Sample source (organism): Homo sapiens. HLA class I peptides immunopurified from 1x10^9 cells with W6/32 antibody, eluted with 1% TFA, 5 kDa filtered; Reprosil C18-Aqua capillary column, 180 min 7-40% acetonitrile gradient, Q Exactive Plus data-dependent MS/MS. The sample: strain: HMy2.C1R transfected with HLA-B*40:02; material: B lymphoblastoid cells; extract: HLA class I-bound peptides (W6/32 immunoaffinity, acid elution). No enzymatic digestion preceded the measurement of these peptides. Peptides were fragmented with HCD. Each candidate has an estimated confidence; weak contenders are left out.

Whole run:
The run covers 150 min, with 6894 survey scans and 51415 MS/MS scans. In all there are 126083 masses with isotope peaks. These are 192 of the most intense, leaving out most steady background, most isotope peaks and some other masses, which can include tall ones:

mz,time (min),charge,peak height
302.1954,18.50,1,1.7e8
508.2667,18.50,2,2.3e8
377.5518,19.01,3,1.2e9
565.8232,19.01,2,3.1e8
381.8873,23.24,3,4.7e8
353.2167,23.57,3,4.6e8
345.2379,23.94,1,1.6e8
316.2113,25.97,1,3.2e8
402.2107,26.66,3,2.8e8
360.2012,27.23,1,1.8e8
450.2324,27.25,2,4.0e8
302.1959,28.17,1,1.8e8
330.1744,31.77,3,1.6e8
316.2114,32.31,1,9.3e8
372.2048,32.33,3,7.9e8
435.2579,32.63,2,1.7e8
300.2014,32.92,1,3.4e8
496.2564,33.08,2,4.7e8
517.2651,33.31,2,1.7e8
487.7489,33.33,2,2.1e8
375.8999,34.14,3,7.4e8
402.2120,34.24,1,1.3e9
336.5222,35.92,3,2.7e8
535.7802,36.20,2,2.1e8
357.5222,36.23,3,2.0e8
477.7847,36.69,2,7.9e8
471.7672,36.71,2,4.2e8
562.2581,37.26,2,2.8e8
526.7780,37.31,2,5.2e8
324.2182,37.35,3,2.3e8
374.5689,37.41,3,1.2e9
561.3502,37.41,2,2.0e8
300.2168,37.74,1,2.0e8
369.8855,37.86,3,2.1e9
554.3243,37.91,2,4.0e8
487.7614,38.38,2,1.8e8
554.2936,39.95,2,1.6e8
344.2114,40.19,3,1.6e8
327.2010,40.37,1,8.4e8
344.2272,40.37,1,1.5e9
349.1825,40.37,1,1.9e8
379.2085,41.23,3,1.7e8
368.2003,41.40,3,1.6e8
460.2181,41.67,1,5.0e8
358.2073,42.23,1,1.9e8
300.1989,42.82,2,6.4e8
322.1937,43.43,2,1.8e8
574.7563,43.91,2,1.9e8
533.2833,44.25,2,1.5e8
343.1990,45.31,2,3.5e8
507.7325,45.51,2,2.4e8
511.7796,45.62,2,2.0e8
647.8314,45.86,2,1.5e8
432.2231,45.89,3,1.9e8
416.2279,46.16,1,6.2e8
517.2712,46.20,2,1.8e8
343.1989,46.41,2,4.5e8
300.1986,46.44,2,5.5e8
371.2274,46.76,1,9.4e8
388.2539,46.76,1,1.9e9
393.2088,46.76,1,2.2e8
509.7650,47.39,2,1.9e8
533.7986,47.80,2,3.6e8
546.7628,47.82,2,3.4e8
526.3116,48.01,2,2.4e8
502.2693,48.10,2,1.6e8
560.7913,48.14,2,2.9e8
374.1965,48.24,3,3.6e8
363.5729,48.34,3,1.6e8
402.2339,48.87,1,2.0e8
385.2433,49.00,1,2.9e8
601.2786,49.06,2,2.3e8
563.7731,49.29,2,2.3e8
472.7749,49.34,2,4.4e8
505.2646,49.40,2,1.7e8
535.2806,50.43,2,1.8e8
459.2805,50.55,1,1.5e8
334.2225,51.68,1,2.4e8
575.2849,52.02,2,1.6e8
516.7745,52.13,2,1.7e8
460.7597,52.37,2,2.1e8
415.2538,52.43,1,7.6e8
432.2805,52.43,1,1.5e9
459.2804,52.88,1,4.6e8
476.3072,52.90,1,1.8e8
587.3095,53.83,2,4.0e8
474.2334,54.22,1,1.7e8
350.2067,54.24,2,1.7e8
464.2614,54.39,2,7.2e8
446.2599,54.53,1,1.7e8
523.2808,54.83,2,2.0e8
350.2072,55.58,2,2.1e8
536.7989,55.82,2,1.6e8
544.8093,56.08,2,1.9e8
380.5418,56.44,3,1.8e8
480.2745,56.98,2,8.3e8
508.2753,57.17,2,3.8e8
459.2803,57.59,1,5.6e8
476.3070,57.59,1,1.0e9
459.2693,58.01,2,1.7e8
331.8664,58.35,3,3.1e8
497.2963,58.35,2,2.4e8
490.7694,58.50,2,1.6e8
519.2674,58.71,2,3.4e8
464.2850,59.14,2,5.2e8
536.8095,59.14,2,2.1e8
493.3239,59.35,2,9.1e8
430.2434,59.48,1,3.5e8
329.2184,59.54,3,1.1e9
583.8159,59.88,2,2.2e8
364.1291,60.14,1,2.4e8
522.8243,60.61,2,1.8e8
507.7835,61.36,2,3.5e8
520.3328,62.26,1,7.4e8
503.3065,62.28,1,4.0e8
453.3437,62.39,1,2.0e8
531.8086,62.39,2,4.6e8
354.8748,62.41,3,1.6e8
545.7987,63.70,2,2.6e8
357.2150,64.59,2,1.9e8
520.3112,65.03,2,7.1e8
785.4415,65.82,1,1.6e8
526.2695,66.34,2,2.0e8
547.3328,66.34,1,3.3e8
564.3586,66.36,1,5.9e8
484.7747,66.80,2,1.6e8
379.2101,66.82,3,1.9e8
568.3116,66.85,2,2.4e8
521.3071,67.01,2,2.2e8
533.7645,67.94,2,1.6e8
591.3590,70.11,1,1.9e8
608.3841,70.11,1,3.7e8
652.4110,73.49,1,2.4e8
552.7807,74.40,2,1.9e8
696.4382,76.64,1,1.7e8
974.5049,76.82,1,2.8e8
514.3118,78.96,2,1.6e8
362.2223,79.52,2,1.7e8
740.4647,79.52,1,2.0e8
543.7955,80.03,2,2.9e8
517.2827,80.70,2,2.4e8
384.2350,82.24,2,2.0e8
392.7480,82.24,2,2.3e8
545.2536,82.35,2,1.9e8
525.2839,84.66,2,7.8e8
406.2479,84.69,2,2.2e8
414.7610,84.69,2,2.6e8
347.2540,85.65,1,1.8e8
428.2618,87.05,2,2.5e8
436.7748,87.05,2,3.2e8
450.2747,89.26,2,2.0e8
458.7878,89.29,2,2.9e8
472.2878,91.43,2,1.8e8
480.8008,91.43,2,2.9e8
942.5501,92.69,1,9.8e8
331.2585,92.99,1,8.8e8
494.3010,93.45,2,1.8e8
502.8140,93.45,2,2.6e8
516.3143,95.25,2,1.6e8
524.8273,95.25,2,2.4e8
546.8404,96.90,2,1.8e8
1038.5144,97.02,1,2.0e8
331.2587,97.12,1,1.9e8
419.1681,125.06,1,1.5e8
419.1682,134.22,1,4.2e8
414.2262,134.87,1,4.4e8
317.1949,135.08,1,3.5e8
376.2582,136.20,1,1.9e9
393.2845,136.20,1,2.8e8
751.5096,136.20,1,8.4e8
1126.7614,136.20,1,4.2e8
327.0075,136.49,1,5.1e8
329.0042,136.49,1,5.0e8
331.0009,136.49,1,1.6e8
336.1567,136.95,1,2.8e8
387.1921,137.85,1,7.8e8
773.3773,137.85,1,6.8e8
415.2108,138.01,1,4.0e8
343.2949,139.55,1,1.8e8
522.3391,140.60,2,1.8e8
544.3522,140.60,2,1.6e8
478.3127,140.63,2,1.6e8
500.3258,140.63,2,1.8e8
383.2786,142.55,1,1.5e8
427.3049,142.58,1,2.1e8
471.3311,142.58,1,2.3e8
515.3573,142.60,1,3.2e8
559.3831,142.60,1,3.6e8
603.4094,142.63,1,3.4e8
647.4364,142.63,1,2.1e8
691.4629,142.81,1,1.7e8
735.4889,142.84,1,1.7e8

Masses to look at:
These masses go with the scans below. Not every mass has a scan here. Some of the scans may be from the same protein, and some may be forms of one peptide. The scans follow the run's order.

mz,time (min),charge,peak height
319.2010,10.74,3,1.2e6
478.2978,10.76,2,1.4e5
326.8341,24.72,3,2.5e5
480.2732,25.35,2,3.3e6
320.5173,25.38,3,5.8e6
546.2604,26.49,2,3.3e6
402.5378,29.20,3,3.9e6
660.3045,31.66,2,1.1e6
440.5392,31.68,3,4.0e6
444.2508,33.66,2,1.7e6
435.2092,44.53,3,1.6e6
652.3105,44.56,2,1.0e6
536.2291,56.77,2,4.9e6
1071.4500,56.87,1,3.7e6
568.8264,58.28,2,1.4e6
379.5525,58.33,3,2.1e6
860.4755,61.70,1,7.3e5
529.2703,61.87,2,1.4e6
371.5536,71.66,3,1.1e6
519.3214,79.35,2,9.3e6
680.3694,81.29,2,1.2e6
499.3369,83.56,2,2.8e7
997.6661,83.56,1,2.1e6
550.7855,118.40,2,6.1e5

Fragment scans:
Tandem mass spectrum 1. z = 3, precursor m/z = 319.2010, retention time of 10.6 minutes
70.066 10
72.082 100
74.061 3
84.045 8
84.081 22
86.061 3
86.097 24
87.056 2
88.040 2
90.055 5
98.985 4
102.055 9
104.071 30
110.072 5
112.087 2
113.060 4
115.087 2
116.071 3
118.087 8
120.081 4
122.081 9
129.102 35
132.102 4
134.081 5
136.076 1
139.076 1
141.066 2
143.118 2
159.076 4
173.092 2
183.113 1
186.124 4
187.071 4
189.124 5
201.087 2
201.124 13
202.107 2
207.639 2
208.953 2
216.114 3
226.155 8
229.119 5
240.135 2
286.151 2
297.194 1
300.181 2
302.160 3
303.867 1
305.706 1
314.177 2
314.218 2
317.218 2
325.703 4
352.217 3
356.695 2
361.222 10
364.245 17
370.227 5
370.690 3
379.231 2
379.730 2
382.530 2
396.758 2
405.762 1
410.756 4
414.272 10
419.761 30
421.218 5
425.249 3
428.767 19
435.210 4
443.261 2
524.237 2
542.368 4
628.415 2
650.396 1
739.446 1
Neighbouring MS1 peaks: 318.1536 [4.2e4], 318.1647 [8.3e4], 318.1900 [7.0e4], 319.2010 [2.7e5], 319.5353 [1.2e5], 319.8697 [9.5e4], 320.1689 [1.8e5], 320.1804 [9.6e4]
Candidate peptides:
- VEGKKPKAV (highly likely)
Source protein: PR domain zinc finger protein 2 (PRDM2, Q13029)
Peak identities:
70.066	immonium P
72.082	immonium V
84.045	immonium E-H2O
84.081	immonium K-NH3
102.055	immonium E
118.087	y1
159.076	internal EG-CO
186.124	internal GK
187.071	internal EG
189.124	y2
201.124	a2
207.639	y4++
226.155	internal KP
229.119	b2
297.194	internal PKA
314.218	internal GKK
317.218	y3
364.245	y7++
410.756	b8-H2O++
414.272	y4
419.761	b8++
428.767	y8++
443.261	internal EGKK
542.368	y5

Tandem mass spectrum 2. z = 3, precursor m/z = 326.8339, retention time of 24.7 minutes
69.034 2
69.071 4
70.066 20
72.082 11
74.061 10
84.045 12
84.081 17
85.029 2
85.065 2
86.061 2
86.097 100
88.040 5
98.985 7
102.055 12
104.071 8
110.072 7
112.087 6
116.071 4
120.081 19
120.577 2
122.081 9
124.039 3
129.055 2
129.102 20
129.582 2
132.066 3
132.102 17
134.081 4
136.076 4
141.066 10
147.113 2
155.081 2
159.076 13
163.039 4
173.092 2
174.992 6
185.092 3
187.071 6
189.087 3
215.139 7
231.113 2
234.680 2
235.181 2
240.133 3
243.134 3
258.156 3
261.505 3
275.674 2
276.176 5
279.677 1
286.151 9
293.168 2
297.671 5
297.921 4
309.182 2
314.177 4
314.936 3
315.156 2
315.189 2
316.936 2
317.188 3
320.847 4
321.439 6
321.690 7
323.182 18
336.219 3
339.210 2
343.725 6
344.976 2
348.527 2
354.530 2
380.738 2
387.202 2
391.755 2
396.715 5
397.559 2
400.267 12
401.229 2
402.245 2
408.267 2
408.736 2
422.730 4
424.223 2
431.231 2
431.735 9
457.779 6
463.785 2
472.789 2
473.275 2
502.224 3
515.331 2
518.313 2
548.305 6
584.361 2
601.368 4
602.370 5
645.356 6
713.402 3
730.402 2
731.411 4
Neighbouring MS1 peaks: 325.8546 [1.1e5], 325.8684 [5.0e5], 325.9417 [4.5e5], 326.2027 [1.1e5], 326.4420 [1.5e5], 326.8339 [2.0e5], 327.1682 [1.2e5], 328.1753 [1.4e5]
Candidate peptides:
- GEFPGEKSK (highly likely)
Source protein: General transcription factor 3C polypeptide 1 (GTF3C1, Q12789)
Peak identities:
70.066	immonium P
74.061	y1++
84.045	immonium E-H2O
84.081	immonium K-NH3
102.055	immonium E
120.081	immonium F
129.102	y1-H2O
147.113	y1
159.076	a2
187.071	b2
314.177	y6-H2O++
323.182	y6++
396.715	y7++
473.275	y4-H2O
548.305	y5
645.356	y6

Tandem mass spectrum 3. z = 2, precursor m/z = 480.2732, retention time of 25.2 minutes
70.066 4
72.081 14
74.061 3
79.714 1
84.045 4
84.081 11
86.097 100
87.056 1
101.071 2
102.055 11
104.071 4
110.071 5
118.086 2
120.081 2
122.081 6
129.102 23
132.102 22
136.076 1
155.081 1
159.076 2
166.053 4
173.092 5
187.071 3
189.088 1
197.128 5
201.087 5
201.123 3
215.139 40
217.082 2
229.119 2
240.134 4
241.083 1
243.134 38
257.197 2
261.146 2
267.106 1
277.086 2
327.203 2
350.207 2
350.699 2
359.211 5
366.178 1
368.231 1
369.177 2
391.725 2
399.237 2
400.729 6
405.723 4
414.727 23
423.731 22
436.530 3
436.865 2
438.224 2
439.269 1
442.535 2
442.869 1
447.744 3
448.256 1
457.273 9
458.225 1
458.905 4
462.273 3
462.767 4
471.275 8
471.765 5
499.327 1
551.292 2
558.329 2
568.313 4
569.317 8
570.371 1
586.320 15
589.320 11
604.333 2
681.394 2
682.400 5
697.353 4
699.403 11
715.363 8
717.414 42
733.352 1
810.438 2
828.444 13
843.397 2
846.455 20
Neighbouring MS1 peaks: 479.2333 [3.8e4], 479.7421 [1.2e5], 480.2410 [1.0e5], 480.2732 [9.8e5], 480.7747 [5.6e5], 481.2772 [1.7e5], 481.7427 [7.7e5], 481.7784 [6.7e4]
Candidate peptides:
- LEKKAEEL (almost certain)
Source protein: Cyclic AMP-dependent transcription factor ATF-7 (ATF7, P17544) (or a close relative)
Peak identities:
84.045	immonium E-H2O
84.081	immonium K-NH3
86.097	immonium L/I
102.055	immonium E
132.102	y1
173.092	internal AE-CO
201.087	internal AE
215.139	a2
243.134	b2
257.197	internal KK
261.146	y2
350.207	b6++
350.699	y6-NH3++
359.211	y6++
405.723	b7-H2O++
414.727	b7++
423.731	y7++
457.273	internal EKKA
458.225	internal KAEE
471.765	p-NH3++
499.327	b4
589.320	y5
681.394	b6-H2O
699.403	b6
717.414	y6
810.438	b7-H2O
828.444	b7
846.455	y7

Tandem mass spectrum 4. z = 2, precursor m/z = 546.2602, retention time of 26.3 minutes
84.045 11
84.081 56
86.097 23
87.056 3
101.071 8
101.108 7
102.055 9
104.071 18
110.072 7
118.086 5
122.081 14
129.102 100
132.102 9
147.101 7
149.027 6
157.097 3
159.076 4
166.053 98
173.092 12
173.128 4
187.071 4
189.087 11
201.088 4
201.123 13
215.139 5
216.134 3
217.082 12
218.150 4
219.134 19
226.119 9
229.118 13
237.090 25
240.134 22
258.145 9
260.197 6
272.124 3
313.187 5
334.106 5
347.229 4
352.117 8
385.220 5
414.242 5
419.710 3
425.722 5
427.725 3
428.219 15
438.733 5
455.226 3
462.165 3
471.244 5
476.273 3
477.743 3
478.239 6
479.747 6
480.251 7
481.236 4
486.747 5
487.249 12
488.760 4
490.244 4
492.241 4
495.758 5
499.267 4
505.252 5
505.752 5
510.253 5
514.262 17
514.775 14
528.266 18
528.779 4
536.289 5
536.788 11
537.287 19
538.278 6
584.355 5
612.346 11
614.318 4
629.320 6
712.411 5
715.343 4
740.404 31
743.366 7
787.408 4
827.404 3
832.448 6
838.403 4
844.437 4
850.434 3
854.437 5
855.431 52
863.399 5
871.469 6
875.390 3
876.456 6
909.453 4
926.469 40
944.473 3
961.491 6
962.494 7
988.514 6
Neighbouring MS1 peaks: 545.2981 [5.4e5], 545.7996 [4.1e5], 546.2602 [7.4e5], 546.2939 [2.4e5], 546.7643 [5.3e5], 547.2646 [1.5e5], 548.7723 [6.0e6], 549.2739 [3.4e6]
Candidate peptides:
- VERNLQDAM(ox) (almost certain)
Source protein: T-complex protein 1 subunit gamma (CCT3, P49368)
Peak identities:
84.045	immonium E-H2O
86.097	immonium L/I
87.056	immonium N
101.071	immonium Q
102.055	immonium E
166.053	y1
173.092	y2-CH4SO
201.123	a2
229.118	b2
237.090	y2
334.106	y3-H2O
352.117	y3
385.220	b3
419.710	b7-NH3++
428.219	b7++
455.226	b8-NH3++
462.165	y4-H2O
499.267	b4
514.262	p-CH4SO++
584.355	a5
612.346	b5
712.411	a6
740.404	b6
838.403	b7-NH3
855.431	b7
863.399	y7
926.469	b8

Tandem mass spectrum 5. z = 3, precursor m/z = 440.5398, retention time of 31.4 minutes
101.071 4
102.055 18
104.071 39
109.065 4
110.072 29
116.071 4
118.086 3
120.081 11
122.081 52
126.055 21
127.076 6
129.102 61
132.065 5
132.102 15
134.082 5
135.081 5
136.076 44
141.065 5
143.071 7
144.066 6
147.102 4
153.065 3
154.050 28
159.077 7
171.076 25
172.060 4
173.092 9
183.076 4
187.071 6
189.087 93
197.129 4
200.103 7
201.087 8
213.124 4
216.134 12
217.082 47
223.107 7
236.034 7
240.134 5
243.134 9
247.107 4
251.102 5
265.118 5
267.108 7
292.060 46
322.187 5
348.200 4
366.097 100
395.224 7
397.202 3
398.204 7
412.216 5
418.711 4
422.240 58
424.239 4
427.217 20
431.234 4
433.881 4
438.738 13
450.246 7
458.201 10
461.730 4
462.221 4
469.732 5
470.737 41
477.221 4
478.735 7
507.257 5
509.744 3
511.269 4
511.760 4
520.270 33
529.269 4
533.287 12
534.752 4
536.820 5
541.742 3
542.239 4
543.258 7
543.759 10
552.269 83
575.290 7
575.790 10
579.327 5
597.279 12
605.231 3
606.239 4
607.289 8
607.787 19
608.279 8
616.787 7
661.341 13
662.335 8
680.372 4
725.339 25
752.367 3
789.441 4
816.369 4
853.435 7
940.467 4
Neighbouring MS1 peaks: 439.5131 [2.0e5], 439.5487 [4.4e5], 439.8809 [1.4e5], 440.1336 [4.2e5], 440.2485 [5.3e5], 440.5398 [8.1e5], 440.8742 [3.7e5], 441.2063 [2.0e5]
Candidate peptides:
- SEYSKQM(ox)QRF (almost certain)
Source protein: Histone deacetylase 2 (HDAC2, Q92769) (or a close relative)
Peak identities:
101.071	immonium Q
102.055	immonium E
120.081	immonium F
136.076	immonium Y
189.087	a2
217.082	b2
322.187	y2
395.224	y6-CH4SO++
418.711	y6-NH3++
427.217	y6++
438.738	y7-CH4SO++
450.246	y3
461.730	y7-H2O++
462.221	y7-NH3++
470.737	y7++
507.257	internal YSKQ
520.270	y8-CH4SO++
533.287	y4-CH4SO
543.258	y8-H2O++
543.759	y8-NH3++
552.269	y8++
597.279	y4
607.787	y9-H2O++
608.279	y9-NH3++
616.787	y9++
661.341	y5-CH4SO
725.339	y5
789.441	y6-CH4SO
853.435	y6
940.467	y7

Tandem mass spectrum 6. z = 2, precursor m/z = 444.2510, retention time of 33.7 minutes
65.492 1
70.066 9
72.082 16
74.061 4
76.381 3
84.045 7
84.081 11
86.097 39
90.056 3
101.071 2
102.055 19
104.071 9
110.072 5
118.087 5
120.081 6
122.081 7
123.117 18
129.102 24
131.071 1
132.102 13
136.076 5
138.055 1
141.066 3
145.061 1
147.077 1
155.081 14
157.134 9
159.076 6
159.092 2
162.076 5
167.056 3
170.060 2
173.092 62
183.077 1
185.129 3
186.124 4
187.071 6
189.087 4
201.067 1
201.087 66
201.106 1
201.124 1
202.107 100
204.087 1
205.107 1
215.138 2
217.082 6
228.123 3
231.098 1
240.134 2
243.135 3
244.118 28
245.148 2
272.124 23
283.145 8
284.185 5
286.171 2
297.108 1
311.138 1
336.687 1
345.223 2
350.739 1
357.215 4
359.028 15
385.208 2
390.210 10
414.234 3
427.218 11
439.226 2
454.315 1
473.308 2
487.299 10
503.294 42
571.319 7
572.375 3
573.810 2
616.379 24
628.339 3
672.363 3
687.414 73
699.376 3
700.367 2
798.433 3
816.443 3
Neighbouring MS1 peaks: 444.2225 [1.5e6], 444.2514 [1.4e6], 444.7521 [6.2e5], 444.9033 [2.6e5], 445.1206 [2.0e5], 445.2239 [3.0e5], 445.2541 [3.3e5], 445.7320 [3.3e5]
Candidate peptides:
- AEAIIRSGA (highly likely)
- AEALSQRL (less likely)
The evidence is split between these peptides.
Source protein: Centrosomal protein of 170 kDa (CEP170, Q5SW79)
Peak identities (top candidate):
84.045	immonium E-H2O
86.097	immonium L/I
90.056	y1
102.055	immonium E
145.061	internal SG
147.077	y2
157.134	internal AI-CO
173.092	a2
183.077	b2-H2O
185.129	internal AI
201.087	b2
272.124	b3
357.215	a4
385.208	b4
390.210	y4
454.315	internal AIIR
503.294	y5
616.379	y6
687.414	y7

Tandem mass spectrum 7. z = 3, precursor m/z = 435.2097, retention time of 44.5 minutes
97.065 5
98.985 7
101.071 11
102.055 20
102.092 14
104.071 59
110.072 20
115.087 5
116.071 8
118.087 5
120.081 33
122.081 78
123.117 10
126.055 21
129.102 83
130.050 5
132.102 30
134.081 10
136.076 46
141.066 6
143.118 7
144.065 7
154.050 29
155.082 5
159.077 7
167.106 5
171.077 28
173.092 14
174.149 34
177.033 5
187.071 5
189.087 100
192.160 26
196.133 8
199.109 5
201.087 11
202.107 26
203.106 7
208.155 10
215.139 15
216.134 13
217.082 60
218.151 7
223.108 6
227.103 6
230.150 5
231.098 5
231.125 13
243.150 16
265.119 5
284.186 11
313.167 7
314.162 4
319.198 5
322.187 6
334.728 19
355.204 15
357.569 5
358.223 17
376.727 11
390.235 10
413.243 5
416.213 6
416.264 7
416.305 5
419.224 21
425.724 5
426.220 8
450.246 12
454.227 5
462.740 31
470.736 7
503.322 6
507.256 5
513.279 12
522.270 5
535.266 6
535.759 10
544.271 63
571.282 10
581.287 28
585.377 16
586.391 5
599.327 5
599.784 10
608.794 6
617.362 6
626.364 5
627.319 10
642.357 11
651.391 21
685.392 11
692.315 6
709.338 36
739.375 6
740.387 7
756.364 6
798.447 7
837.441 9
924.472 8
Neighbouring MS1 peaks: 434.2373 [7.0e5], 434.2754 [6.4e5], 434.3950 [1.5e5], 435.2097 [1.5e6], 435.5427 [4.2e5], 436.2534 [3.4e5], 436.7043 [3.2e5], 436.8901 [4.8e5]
Relative to scan 5, this peptide measures about 15.99 Da lighter. Recurring here: scan 5's b2, y2 and y3. Shifted by that mass, divided by the ion's charge: that scan's y4 to 581.287, y6 to 837.441, y6++ to 419.224, y7 to 924.472, y7++ to 462.740.
Candidate peptides:
- SEYSKQMQRF (almost certain)
Source protein: Histone deacetylase 2 (HDAC2, Q92769) (or a close relative)
Peak identities:
101.071	immonium Q
102.055	immonium E
120.081	immonium F
136.076	immonium Y
189.087	a2
217.082	b2
322.187	y2
419.224	y6++
450.246	y3
454.227	y7-NH3++
462.740	y7++
507.256	internal YSKQ
535.266	y8-H2O++
535.759	y8-NH3++
544.271	y8++
581.287	y4
599.784	y9-H2O++
608.794	y9++
692.315	y5-NH3
837.441	y6
924.472	y7

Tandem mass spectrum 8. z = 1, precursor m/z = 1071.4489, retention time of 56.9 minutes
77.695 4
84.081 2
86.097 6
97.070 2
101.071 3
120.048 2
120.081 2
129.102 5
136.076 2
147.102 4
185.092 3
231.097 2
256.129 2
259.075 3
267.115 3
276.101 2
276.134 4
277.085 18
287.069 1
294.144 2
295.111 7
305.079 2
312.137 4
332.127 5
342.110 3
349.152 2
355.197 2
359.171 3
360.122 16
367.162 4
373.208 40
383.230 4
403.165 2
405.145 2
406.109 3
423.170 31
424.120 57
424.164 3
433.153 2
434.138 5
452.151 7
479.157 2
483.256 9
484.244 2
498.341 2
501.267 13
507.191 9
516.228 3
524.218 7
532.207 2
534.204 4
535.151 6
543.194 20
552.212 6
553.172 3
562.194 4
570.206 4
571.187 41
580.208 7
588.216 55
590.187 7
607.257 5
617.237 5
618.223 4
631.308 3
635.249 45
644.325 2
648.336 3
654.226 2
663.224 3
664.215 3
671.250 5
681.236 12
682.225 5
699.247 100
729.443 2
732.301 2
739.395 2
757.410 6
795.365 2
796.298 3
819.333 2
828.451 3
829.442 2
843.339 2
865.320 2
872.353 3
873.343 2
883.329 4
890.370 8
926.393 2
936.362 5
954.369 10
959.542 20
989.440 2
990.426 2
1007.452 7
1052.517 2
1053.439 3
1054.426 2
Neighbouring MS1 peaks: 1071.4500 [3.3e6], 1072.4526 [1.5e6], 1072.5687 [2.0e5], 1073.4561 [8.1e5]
Candidate peptides:
- M(ox)EMYQPSAV (almost certain)
Source protein: Histone deacetylase 2 (HDAC2, Q92769)
Peak identities:
101.071	immonium Q
120.048	a1
136.076	immonium Y
256.129	internal PSA
277.085	b2
355.197	y4-H2O
373.208	y4
423.170	internal MYQ
483.256	y5-H2O
484.244	y5-NH3
501.267	y5
507.191	b4-CH4SO
543.194	a4
552.212	internal EMYQ
553.172	b4-H2O
571.187	b4
635.249	b5-CH4SO
671.250	a5
681.236	b5-H2O
682.225	b5-NH3
699.247	b5
732.301	b6-CH4SO
795.365	y7
796.298	b6
819.333	b7-CH4SO
865.320	b7-H2O
883.329	b7
890.370	b8-CH4SO
936.362	b8-H2O
954.369	b8
1007.452	p-CH4SO
1053.439	p-H2O
1054.426	p-NH3

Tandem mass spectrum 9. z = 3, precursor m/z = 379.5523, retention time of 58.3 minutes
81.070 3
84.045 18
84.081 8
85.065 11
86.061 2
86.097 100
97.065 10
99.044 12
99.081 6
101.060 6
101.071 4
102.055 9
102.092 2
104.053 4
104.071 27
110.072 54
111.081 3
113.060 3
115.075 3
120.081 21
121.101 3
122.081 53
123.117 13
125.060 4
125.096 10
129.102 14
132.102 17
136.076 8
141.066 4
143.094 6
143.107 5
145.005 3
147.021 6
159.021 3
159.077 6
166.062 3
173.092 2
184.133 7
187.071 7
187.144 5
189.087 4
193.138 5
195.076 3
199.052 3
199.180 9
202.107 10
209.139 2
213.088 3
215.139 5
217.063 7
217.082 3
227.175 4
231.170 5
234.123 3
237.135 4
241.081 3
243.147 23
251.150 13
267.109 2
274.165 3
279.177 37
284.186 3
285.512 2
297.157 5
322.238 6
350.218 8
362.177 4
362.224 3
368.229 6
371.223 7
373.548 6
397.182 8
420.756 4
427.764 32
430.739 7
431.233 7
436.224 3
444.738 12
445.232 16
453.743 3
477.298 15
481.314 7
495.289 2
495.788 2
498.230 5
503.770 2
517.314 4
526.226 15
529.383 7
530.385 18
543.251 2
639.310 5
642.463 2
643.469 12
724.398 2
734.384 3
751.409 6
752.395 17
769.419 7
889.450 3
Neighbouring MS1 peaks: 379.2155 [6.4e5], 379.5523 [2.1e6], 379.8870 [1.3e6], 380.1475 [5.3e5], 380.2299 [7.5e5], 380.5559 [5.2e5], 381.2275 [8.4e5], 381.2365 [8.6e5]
Candidate peptides:
- QEREIIHVL (almost certain)
Source protein: Nucleolar MIF4G domain-containing protein 1 (NOM1, Q5C9Z4)
Peak identities:
84.045	immonium E-H2O
86.097	immonium L/I
101.071	a1
102.055	immonium E
110.072	immonium H
132.102	y1
231.170	y2
241.081	b2-NH3
350.218	y3-H2O
362.224	y6++
368.229	y3
373.548	p-H2O+++
397.182	b3-NH3
444.738	b7-H2O++
445.232	b7-NH3++
453.743	b7++
481.314	y4
495.788	y8-H2O++
526.226	b4-NH3
543.251	b4
639.310	b5-NH3
751.409	b6-H2O
752.395	b6-NH3
769.419	b6
889.450	b7-NH3

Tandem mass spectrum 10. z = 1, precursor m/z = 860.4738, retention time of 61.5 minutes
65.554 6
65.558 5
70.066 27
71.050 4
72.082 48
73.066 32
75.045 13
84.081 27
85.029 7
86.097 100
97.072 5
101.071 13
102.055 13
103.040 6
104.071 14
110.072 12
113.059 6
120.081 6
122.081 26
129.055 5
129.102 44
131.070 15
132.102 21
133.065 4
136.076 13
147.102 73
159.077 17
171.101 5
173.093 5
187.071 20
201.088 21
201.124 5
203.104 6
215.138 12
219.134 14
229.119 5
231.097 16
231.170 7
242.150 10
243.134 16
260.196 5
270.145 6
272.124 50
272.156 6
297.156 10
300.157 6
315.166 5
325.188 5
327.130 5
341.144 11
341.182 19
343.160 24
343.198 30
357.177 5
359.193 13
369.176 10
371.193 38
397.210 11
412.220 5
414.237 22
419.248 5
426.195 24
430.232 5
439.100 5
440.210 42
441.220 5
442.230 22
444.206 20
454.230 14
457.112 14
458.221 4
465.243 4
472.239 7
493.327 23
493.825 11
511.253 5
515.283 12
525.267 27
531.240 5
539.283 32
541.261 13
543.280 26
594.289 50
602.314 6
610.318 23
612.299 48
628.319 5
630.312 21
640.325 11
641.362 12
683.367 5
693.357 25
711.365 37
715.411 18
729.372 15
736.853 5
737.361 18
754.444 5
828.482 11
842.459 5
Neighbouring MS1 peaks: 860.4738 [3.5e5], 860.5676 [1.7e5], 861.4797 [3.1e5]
Candidate peptides:
- AEAVATSVL (almost certain)
Source protein: Cyclic AMP-dependent transcription factor ATF-7 (ATF7, P17544) (or a close relative)
Peak identities:
72.082	immonium V
86.097	immonium L/I
102.055	immonium E
132.102	y1
173.093	a2
201.088	b2
231.170	y2
242.150	internal AVA
272.124	b3
300.157	internal EAV
343.198	a4
359.193	internal VATS
371.193	b4
414.237	a5
419.248	y4
442.230	b5
515.283	a6
525.267	b6-H2O
543.280	b6
602.314	a7
612.299	b7-H2O
630.312	b7
711.365	b8-H2O
729.372	b8
842.459	p-H2O

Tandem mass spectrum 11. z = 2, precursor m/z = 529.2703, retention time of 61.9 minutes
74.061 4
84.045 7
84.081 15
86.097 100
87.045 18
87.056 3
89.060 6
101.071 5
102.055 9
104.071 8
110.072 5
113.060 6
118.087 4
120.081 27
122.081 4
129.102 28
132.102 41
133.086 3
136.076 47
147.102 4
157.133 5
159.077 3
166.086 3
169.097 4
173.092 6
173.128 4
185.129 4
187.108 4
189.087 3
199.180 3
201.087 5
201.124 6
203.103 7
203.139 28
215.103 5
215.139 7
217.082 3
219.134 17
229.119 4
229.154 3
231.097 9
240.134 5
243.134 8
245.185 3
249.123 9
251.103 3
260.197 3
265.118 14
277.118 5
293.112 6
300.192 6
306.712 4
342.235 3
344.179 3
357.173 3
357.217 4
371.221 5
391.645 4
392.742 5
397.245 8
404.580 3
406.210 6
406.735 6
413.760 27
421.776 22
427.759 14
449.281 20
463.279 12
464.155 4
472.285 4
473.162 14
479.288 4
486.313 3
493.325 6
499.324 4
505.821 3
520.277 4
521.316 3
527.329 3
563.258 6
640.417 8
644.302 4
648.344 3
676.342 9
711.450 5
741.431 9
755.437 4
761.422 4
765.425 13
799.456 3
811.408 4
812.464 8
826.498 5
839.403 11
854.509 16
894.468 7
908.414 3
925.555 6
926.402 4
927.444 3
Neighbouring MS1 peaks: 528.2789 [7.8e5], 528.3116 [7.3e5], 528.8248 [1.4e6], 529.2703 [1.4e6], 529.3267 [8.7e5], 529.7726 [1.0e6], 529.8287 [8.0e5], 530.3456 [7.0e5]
Candidate peptides:
- YENRIYSL (almost certain)
Source protein: Ubiquitin-conjugating enzyme E2 variant 1 (UBE2V1, Q13404) (or a close relative)
Peak identities:
84.045	immonium E-H2O
86.097	immonium L/I
87.056	immonium N
102.055	immonium E
132.102	y1
136.076	immonium Y
201.124	y2-H2O
219.134	y2
265.118	a2
293.112	b2
563.258	b4
648.344	a5
676.342	b5
765.425	y6
811.408	a6
839.403	b6
894.468	y7

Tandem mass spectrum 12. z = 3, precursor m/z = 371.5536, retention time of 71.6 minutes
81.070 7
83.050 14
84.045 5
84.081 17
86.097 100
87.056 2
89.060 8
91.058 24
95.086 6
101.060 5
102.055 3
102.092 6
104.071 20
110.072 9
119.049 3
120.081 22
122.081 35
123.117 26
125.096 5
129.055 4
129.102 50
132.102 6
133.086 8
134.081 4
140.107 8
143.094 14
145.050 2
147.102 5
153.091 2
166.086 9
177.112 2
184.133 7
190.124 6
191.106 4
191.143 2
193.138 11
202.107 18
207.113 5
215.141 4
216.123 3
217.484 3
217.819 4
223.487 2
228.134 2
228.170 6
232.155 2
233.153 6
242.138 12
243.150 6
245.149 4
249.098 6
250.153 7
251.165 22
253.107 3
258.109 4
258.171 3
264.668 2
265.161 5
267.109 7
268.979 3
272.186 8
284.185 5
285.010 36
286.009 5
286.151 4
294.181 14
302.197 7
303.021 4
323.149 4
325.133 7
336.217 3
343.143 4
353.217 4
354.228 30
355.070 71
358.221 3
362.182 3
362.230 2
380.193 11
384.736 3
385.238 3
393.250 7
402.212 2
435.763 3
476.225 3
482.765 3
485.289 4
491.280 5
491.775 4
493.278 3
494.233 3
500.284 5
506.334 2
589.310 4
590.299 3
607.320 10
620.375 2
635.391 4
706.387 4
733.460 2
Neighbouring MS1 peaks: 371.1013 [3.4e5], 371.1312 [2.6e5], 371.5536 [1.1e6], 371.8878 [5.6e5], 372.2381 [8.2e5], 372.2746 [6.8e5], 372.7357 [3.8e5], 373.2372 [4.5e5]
Candidate peptides:
- LEHLNIVKF (almost certain)
Source protein: Nuclear receptor-binding protein (NRBP1, Q9UHY1)
Peak identities:
84.045	immonium E-H2O
84.081	immonium K-NH3
86.097	immonium L/I
87.056	immonium N
102.055	immonium E
110.072	immonium H
120.081	immonium F
166.086	y1
215.141	a2
294.181	y2
362.182	b3-H2O
380.193	b3
393.250	y3
435.763	y7++
491.280	y8-H2O++
491.775	y8-NH3++
493.278	b4
494.233	internal EHLN
500.284	y8++
506.334	y4
589.310	b5-H2O
590.299	b5-NH3
607.320	b5
620.375	y5
733.460	y6

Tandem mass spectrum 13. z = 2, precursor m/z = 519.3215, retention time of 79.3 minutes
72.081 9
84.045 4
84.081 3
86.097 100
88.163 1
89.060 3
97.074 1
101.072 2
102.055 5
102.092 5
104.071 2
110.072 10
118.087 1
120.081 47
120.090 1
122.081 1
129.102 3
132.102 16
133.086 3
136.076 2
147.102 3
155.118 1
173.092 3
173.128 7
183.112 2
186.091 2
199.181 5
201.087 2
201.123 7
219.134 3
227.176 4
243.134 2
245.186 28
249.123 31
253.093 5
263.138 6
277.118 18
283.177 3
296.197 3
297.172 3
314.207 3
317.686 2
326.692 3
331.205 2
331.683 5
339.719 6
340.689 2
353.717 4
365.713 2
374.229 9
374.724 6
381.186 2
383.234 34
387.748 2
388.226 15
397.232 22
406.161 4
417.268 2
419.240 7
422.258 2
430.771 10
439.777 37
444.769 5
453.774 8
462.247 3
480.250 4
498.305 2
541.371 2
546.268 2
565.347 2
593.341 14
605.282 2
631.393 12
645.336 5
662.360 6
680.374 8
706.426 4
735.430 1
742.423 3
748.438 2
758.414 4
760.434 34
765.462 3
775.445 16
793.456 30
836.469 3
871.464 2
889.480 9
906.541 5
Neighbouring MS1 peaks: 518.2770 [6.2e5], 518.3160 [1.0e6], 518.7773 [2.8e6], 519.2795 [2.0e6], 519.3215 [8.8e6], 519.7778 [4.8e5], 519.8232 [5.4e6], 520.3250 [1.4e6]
Candidate peptides:
- HDKVLSILL (almost certain)
Source protein: Nuclear factor NF-kappa-B p105 subunit (NFKB1, P19838)
Peak identities:
72.081	immonium V
84.081	immonium K-NH3
86.097	immonium L/I
110.072	immonium H
132.102	y1
173.128	internal LS-CO
183.112	internal LS-H2O
201.123	internal LS
227.176	y2-H2O
245.186	y2
253.093	b2
296.197	internal LSI-H2O
297.172	b5++
314.207	internal LSI
331.683	b6-H2O++
340.689	b6++
381.186	b3
388.226	b7-H2O++
397.232	b7++
444.769	b8-H2O++
453.774	b8++
462.247	b4-H2O
565.347	a5
593.341	b5
662.360	b6-H2O
680.374	b6
765.462	a7
775.445	b7-H2O
793.456	b7
906.541	b8
Probably mixed in: FEELVRPF, 2+, precursor 518.78. Ions: y2 263.138, b2 277.118, b3 406.161, y3 419.240, y5 631.393, y6 760.434, b7 871.464, y7 889.480

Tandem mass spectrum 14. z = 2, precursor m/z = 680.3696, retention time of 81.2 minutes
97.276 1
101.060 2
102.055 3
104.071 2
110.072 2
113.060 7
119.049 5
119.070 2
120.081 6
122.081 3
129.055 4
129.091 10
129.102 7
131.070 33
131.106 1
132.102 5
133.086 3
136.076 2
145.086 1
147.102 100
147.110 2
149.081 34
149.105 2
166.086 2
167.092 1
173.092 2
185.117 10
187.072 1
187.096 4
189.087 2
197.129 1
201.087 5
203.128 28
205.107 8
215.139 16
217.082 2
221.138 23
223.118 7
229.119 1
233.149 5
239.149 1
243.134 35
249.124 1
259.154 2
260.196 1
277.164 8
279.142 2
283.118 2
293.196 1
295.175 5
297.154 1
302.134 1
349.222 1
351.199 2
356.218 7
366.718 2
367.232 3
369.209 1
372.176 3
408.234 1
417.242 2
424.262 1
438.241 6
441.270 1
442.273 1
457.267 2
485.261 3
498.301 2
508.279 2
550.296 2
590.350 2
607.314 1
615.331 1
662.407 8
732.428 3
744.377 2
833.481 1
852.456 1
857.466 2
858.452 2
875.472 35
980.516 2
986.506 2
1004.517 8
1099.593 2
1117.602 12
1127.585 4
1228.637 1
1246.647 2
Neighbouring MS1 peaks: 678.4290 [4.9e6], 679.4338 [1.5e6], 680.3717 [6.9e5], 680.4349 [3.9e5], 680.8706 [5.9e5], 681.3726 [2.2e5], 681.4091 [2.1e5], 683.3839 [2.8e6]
Candidate peptides:
- IELEPNRQFTL (almost certain)
Source protein: Protein pelota homolog (PELO, Q9BRX2)
Peak identities:
102.055	immonium E
120.081	immonium F
132.102	y1
215.139	a2
233.149	y2
243.134	b2
356.218	b3
372.176	internal ELE
438.241	y7++
457.267	a4
485.261	b4
508.279	y4
550.296	y9-H2O++
744.377	internal PNRQFT
852.456	b7
857.466	y7-H2O
858.452	y7-NH3
875.472	y7
980.516	b8
986.506	y8-H2O
1004.517	y8
1099.593	y9-H2O
1117.602	y9
1127.585	b9
1228.637	b10
1246.647	y10

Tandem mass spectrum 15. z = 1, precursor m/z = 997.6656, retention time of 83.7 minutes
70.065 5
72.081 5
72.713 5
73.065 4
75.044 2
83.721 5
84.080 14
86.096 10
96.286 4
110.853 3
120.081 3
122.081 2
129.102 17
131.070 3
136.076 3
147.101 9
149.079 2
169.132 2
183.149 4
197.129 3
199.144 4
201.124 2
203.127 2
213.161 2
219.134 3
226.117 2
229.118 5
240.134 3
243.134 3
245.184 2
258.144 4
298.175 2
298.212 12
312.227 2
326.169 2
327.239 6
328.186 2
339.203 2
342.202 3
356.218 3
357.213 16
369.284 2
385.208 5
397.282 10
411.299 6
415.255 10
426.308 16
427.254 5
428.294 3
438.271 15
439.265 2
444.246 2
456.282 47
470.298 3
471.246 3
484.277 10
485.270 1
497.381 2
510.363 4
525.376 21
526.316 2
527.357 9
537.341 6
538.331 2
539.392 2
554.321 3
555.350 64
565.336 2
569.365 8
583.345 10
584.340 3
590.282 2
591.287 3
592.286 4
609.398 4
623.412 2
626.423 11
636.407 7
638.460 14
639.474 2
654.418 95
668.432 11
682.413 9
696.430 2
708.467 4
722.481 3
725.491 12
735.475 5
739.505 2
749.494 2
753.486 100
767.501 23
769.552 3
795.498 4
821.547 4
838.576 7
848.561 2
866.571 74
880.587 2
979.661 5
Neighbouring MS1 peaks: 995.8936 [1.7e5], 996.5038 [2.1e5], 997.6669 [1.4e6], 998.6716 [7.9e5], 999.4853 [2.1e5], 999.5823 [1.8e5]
Candidate peptides:
- VEKVVVVIL (almost certain)
Source protein: Mitotic spindle assembly checkpoint protein MAD2B (MAD2L2, Q9UI95)
Peak identities:
72.081	immonium V
84.080	immonium K-NH3
86.096	immonium L/I
199.144	internal VV
201.124	a2
213.161	internal VI
229.118	b2
240.134	internal EK-H2O
245.184	y2
258.144	internal EK
298.212	internal VVV
312.227	internal VVI
327.239	internal KVV
357.213	b3
397.282	internal VVVV
411.299	internal VVVI
426.308	internal KVVV
438.271	b4-H2O
456.282	b4
527.357	a5
537.341	b5-H2O
555.350	b5
626.423	a6
636.407	b6-H2O
654.418	b6
725.491	a7
735.475	b7-H2O
753.486	b7
769.552	y7
838.576	a8
848.561	b8-H2O
866.571	b8
880.587	y8-H2O
979.661	p-H2O

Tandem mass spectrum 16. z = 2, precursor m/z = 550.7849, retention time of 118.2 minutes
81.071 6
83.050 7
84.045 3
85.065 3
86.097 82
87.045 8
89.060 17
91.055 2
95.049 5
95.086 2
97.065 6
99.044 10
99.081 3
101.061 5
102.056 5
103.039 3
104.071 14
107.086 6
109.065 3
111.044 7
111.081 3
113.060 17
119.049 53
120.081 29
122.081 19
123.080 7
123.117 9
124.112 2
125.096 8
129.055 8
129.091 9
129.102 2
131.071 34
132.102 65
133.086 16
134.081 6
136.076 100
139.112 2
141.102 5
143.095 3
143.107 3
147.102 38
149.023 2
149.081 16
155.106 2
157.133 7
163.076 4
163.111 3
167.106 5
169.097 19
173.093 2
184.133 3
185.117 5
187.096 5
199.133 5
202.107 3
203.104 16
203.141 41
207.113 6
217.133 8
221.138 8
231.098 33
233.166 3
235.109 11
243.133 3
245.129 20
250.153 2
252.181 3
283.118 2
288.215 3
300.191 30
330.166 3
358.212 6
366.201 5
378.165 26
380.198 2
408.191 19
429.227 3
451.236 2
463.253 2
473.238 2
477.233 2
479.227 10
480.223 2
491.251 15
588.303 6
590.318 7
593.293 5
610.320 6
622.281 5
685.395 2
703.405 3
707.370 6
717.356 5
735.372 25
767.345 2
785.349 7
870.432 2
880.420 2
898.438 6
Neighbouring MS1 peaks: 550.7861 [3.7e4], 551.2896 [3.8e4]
Candidate peptides:
- TEFLPFYAL (almost certain)
Source protein: LisH domain-containing protein ARMC9 (ARMC9, Q7Z3E5)
Peak identities:
84.045	immonium E-H2O
86.097	immonium L/I
102.056	immonium E
120.081	immonium F
132.102	y1
136.076	immonium Y
203.104	a2
203.141	y2
207.113	internal YA-CO
217.133	internal PF-CO
231.098	b2
235.109	internal YA
245.129	internal PF
358.212	internal FLP
366.201	y3
378.165	b3
408.191	internal PFY
463.253	a4
473.238	b4-H2O
479.227	internal PFYA
491.251	b4
588.303	b5
610.320	y5
717.356	b6-H2O
735.372	b6
880.420	b7-H2O
898.438	b7
Probably mixed in: TEVFILVPAL, 2+, precursor 551.33. Ions: y3 300.191, b3 330.166, b4 477.233, b5 590.318, b6 703.405

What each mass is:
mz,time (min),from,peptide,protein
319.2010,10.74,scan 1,VEGKKPKAV,PRDM2
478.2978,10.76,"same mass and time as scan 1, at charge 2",VEGKKPKAV,PRDM2
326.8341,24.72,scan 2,GEFPGEKSK,GTF3C1
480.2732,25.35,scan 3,LEKKAEEL,ATF7 (or a close relative)
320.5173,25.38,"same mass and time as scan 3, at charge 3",LEKKAEEL,ATF7 (or a close relative)
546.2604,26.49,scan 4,VERNLQDAM(ox),CCT3
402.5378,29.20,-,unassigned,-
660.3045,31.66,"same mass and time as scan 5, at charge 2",SEYSKQM(ox)QRF,HDAC2 (or a close relative)
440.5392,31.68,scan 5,SEYSKQM(ox)QRF,HDAC2 (or a close relative)
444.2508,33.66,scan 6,AEAIIRSGA,CEP170
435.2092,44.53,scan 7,SEYSKQMQRF,HDAC2 (or a close relative)
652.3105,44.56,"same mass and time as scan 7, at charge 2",SEYSKQMQRF,HDAC2 (or a close relative)
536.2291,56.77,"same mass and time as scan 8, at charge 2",M(ox)EMYQPSAV,HDAC2
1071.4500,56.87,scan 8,M(ox)EMYQPSAV,HDAC2
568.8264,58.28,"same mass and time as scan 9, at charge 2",QEREIIHVL,NOM1
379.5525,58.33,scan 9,QEREIIHVL,NOM1
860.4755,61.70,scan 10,AEAVATSVL,ATF7 (or a close relative)
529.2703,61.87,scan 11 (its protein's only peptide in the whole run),YENRIYSL,UBE2V1 (or a close relative) (rests on one peptide)
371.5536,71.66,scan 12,LEHLNIVKF,NRBP1
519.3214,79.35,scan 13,HDKVLSILL,NFKB1
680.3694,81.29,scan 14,IELEPNRQFTL,PELO
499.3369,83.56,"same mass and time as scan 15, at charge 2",VEKVVVVIL,MAD2L2
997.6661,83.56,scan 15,VEKVVVVIL,MAD2L2
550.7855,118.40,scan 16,TEFLPFYAL,ARMC9

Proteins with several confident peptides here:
- Scans 3 and 10: 2 peptides of Cyclic AMP-dependent transcription factor ATF-7 (ATF7, P17544). These scans cover residues 360-367 and 446-454 of its 483 residues. Each could also come from a close relative.
- Scans 5, 7 and 8: 2 peptides of Histone deacetylase 2 (HDAC2, Q92769). These scans cover residues 86-95 and 250-258 of its 488 residues. 1 of the peptides could also come from a close relative.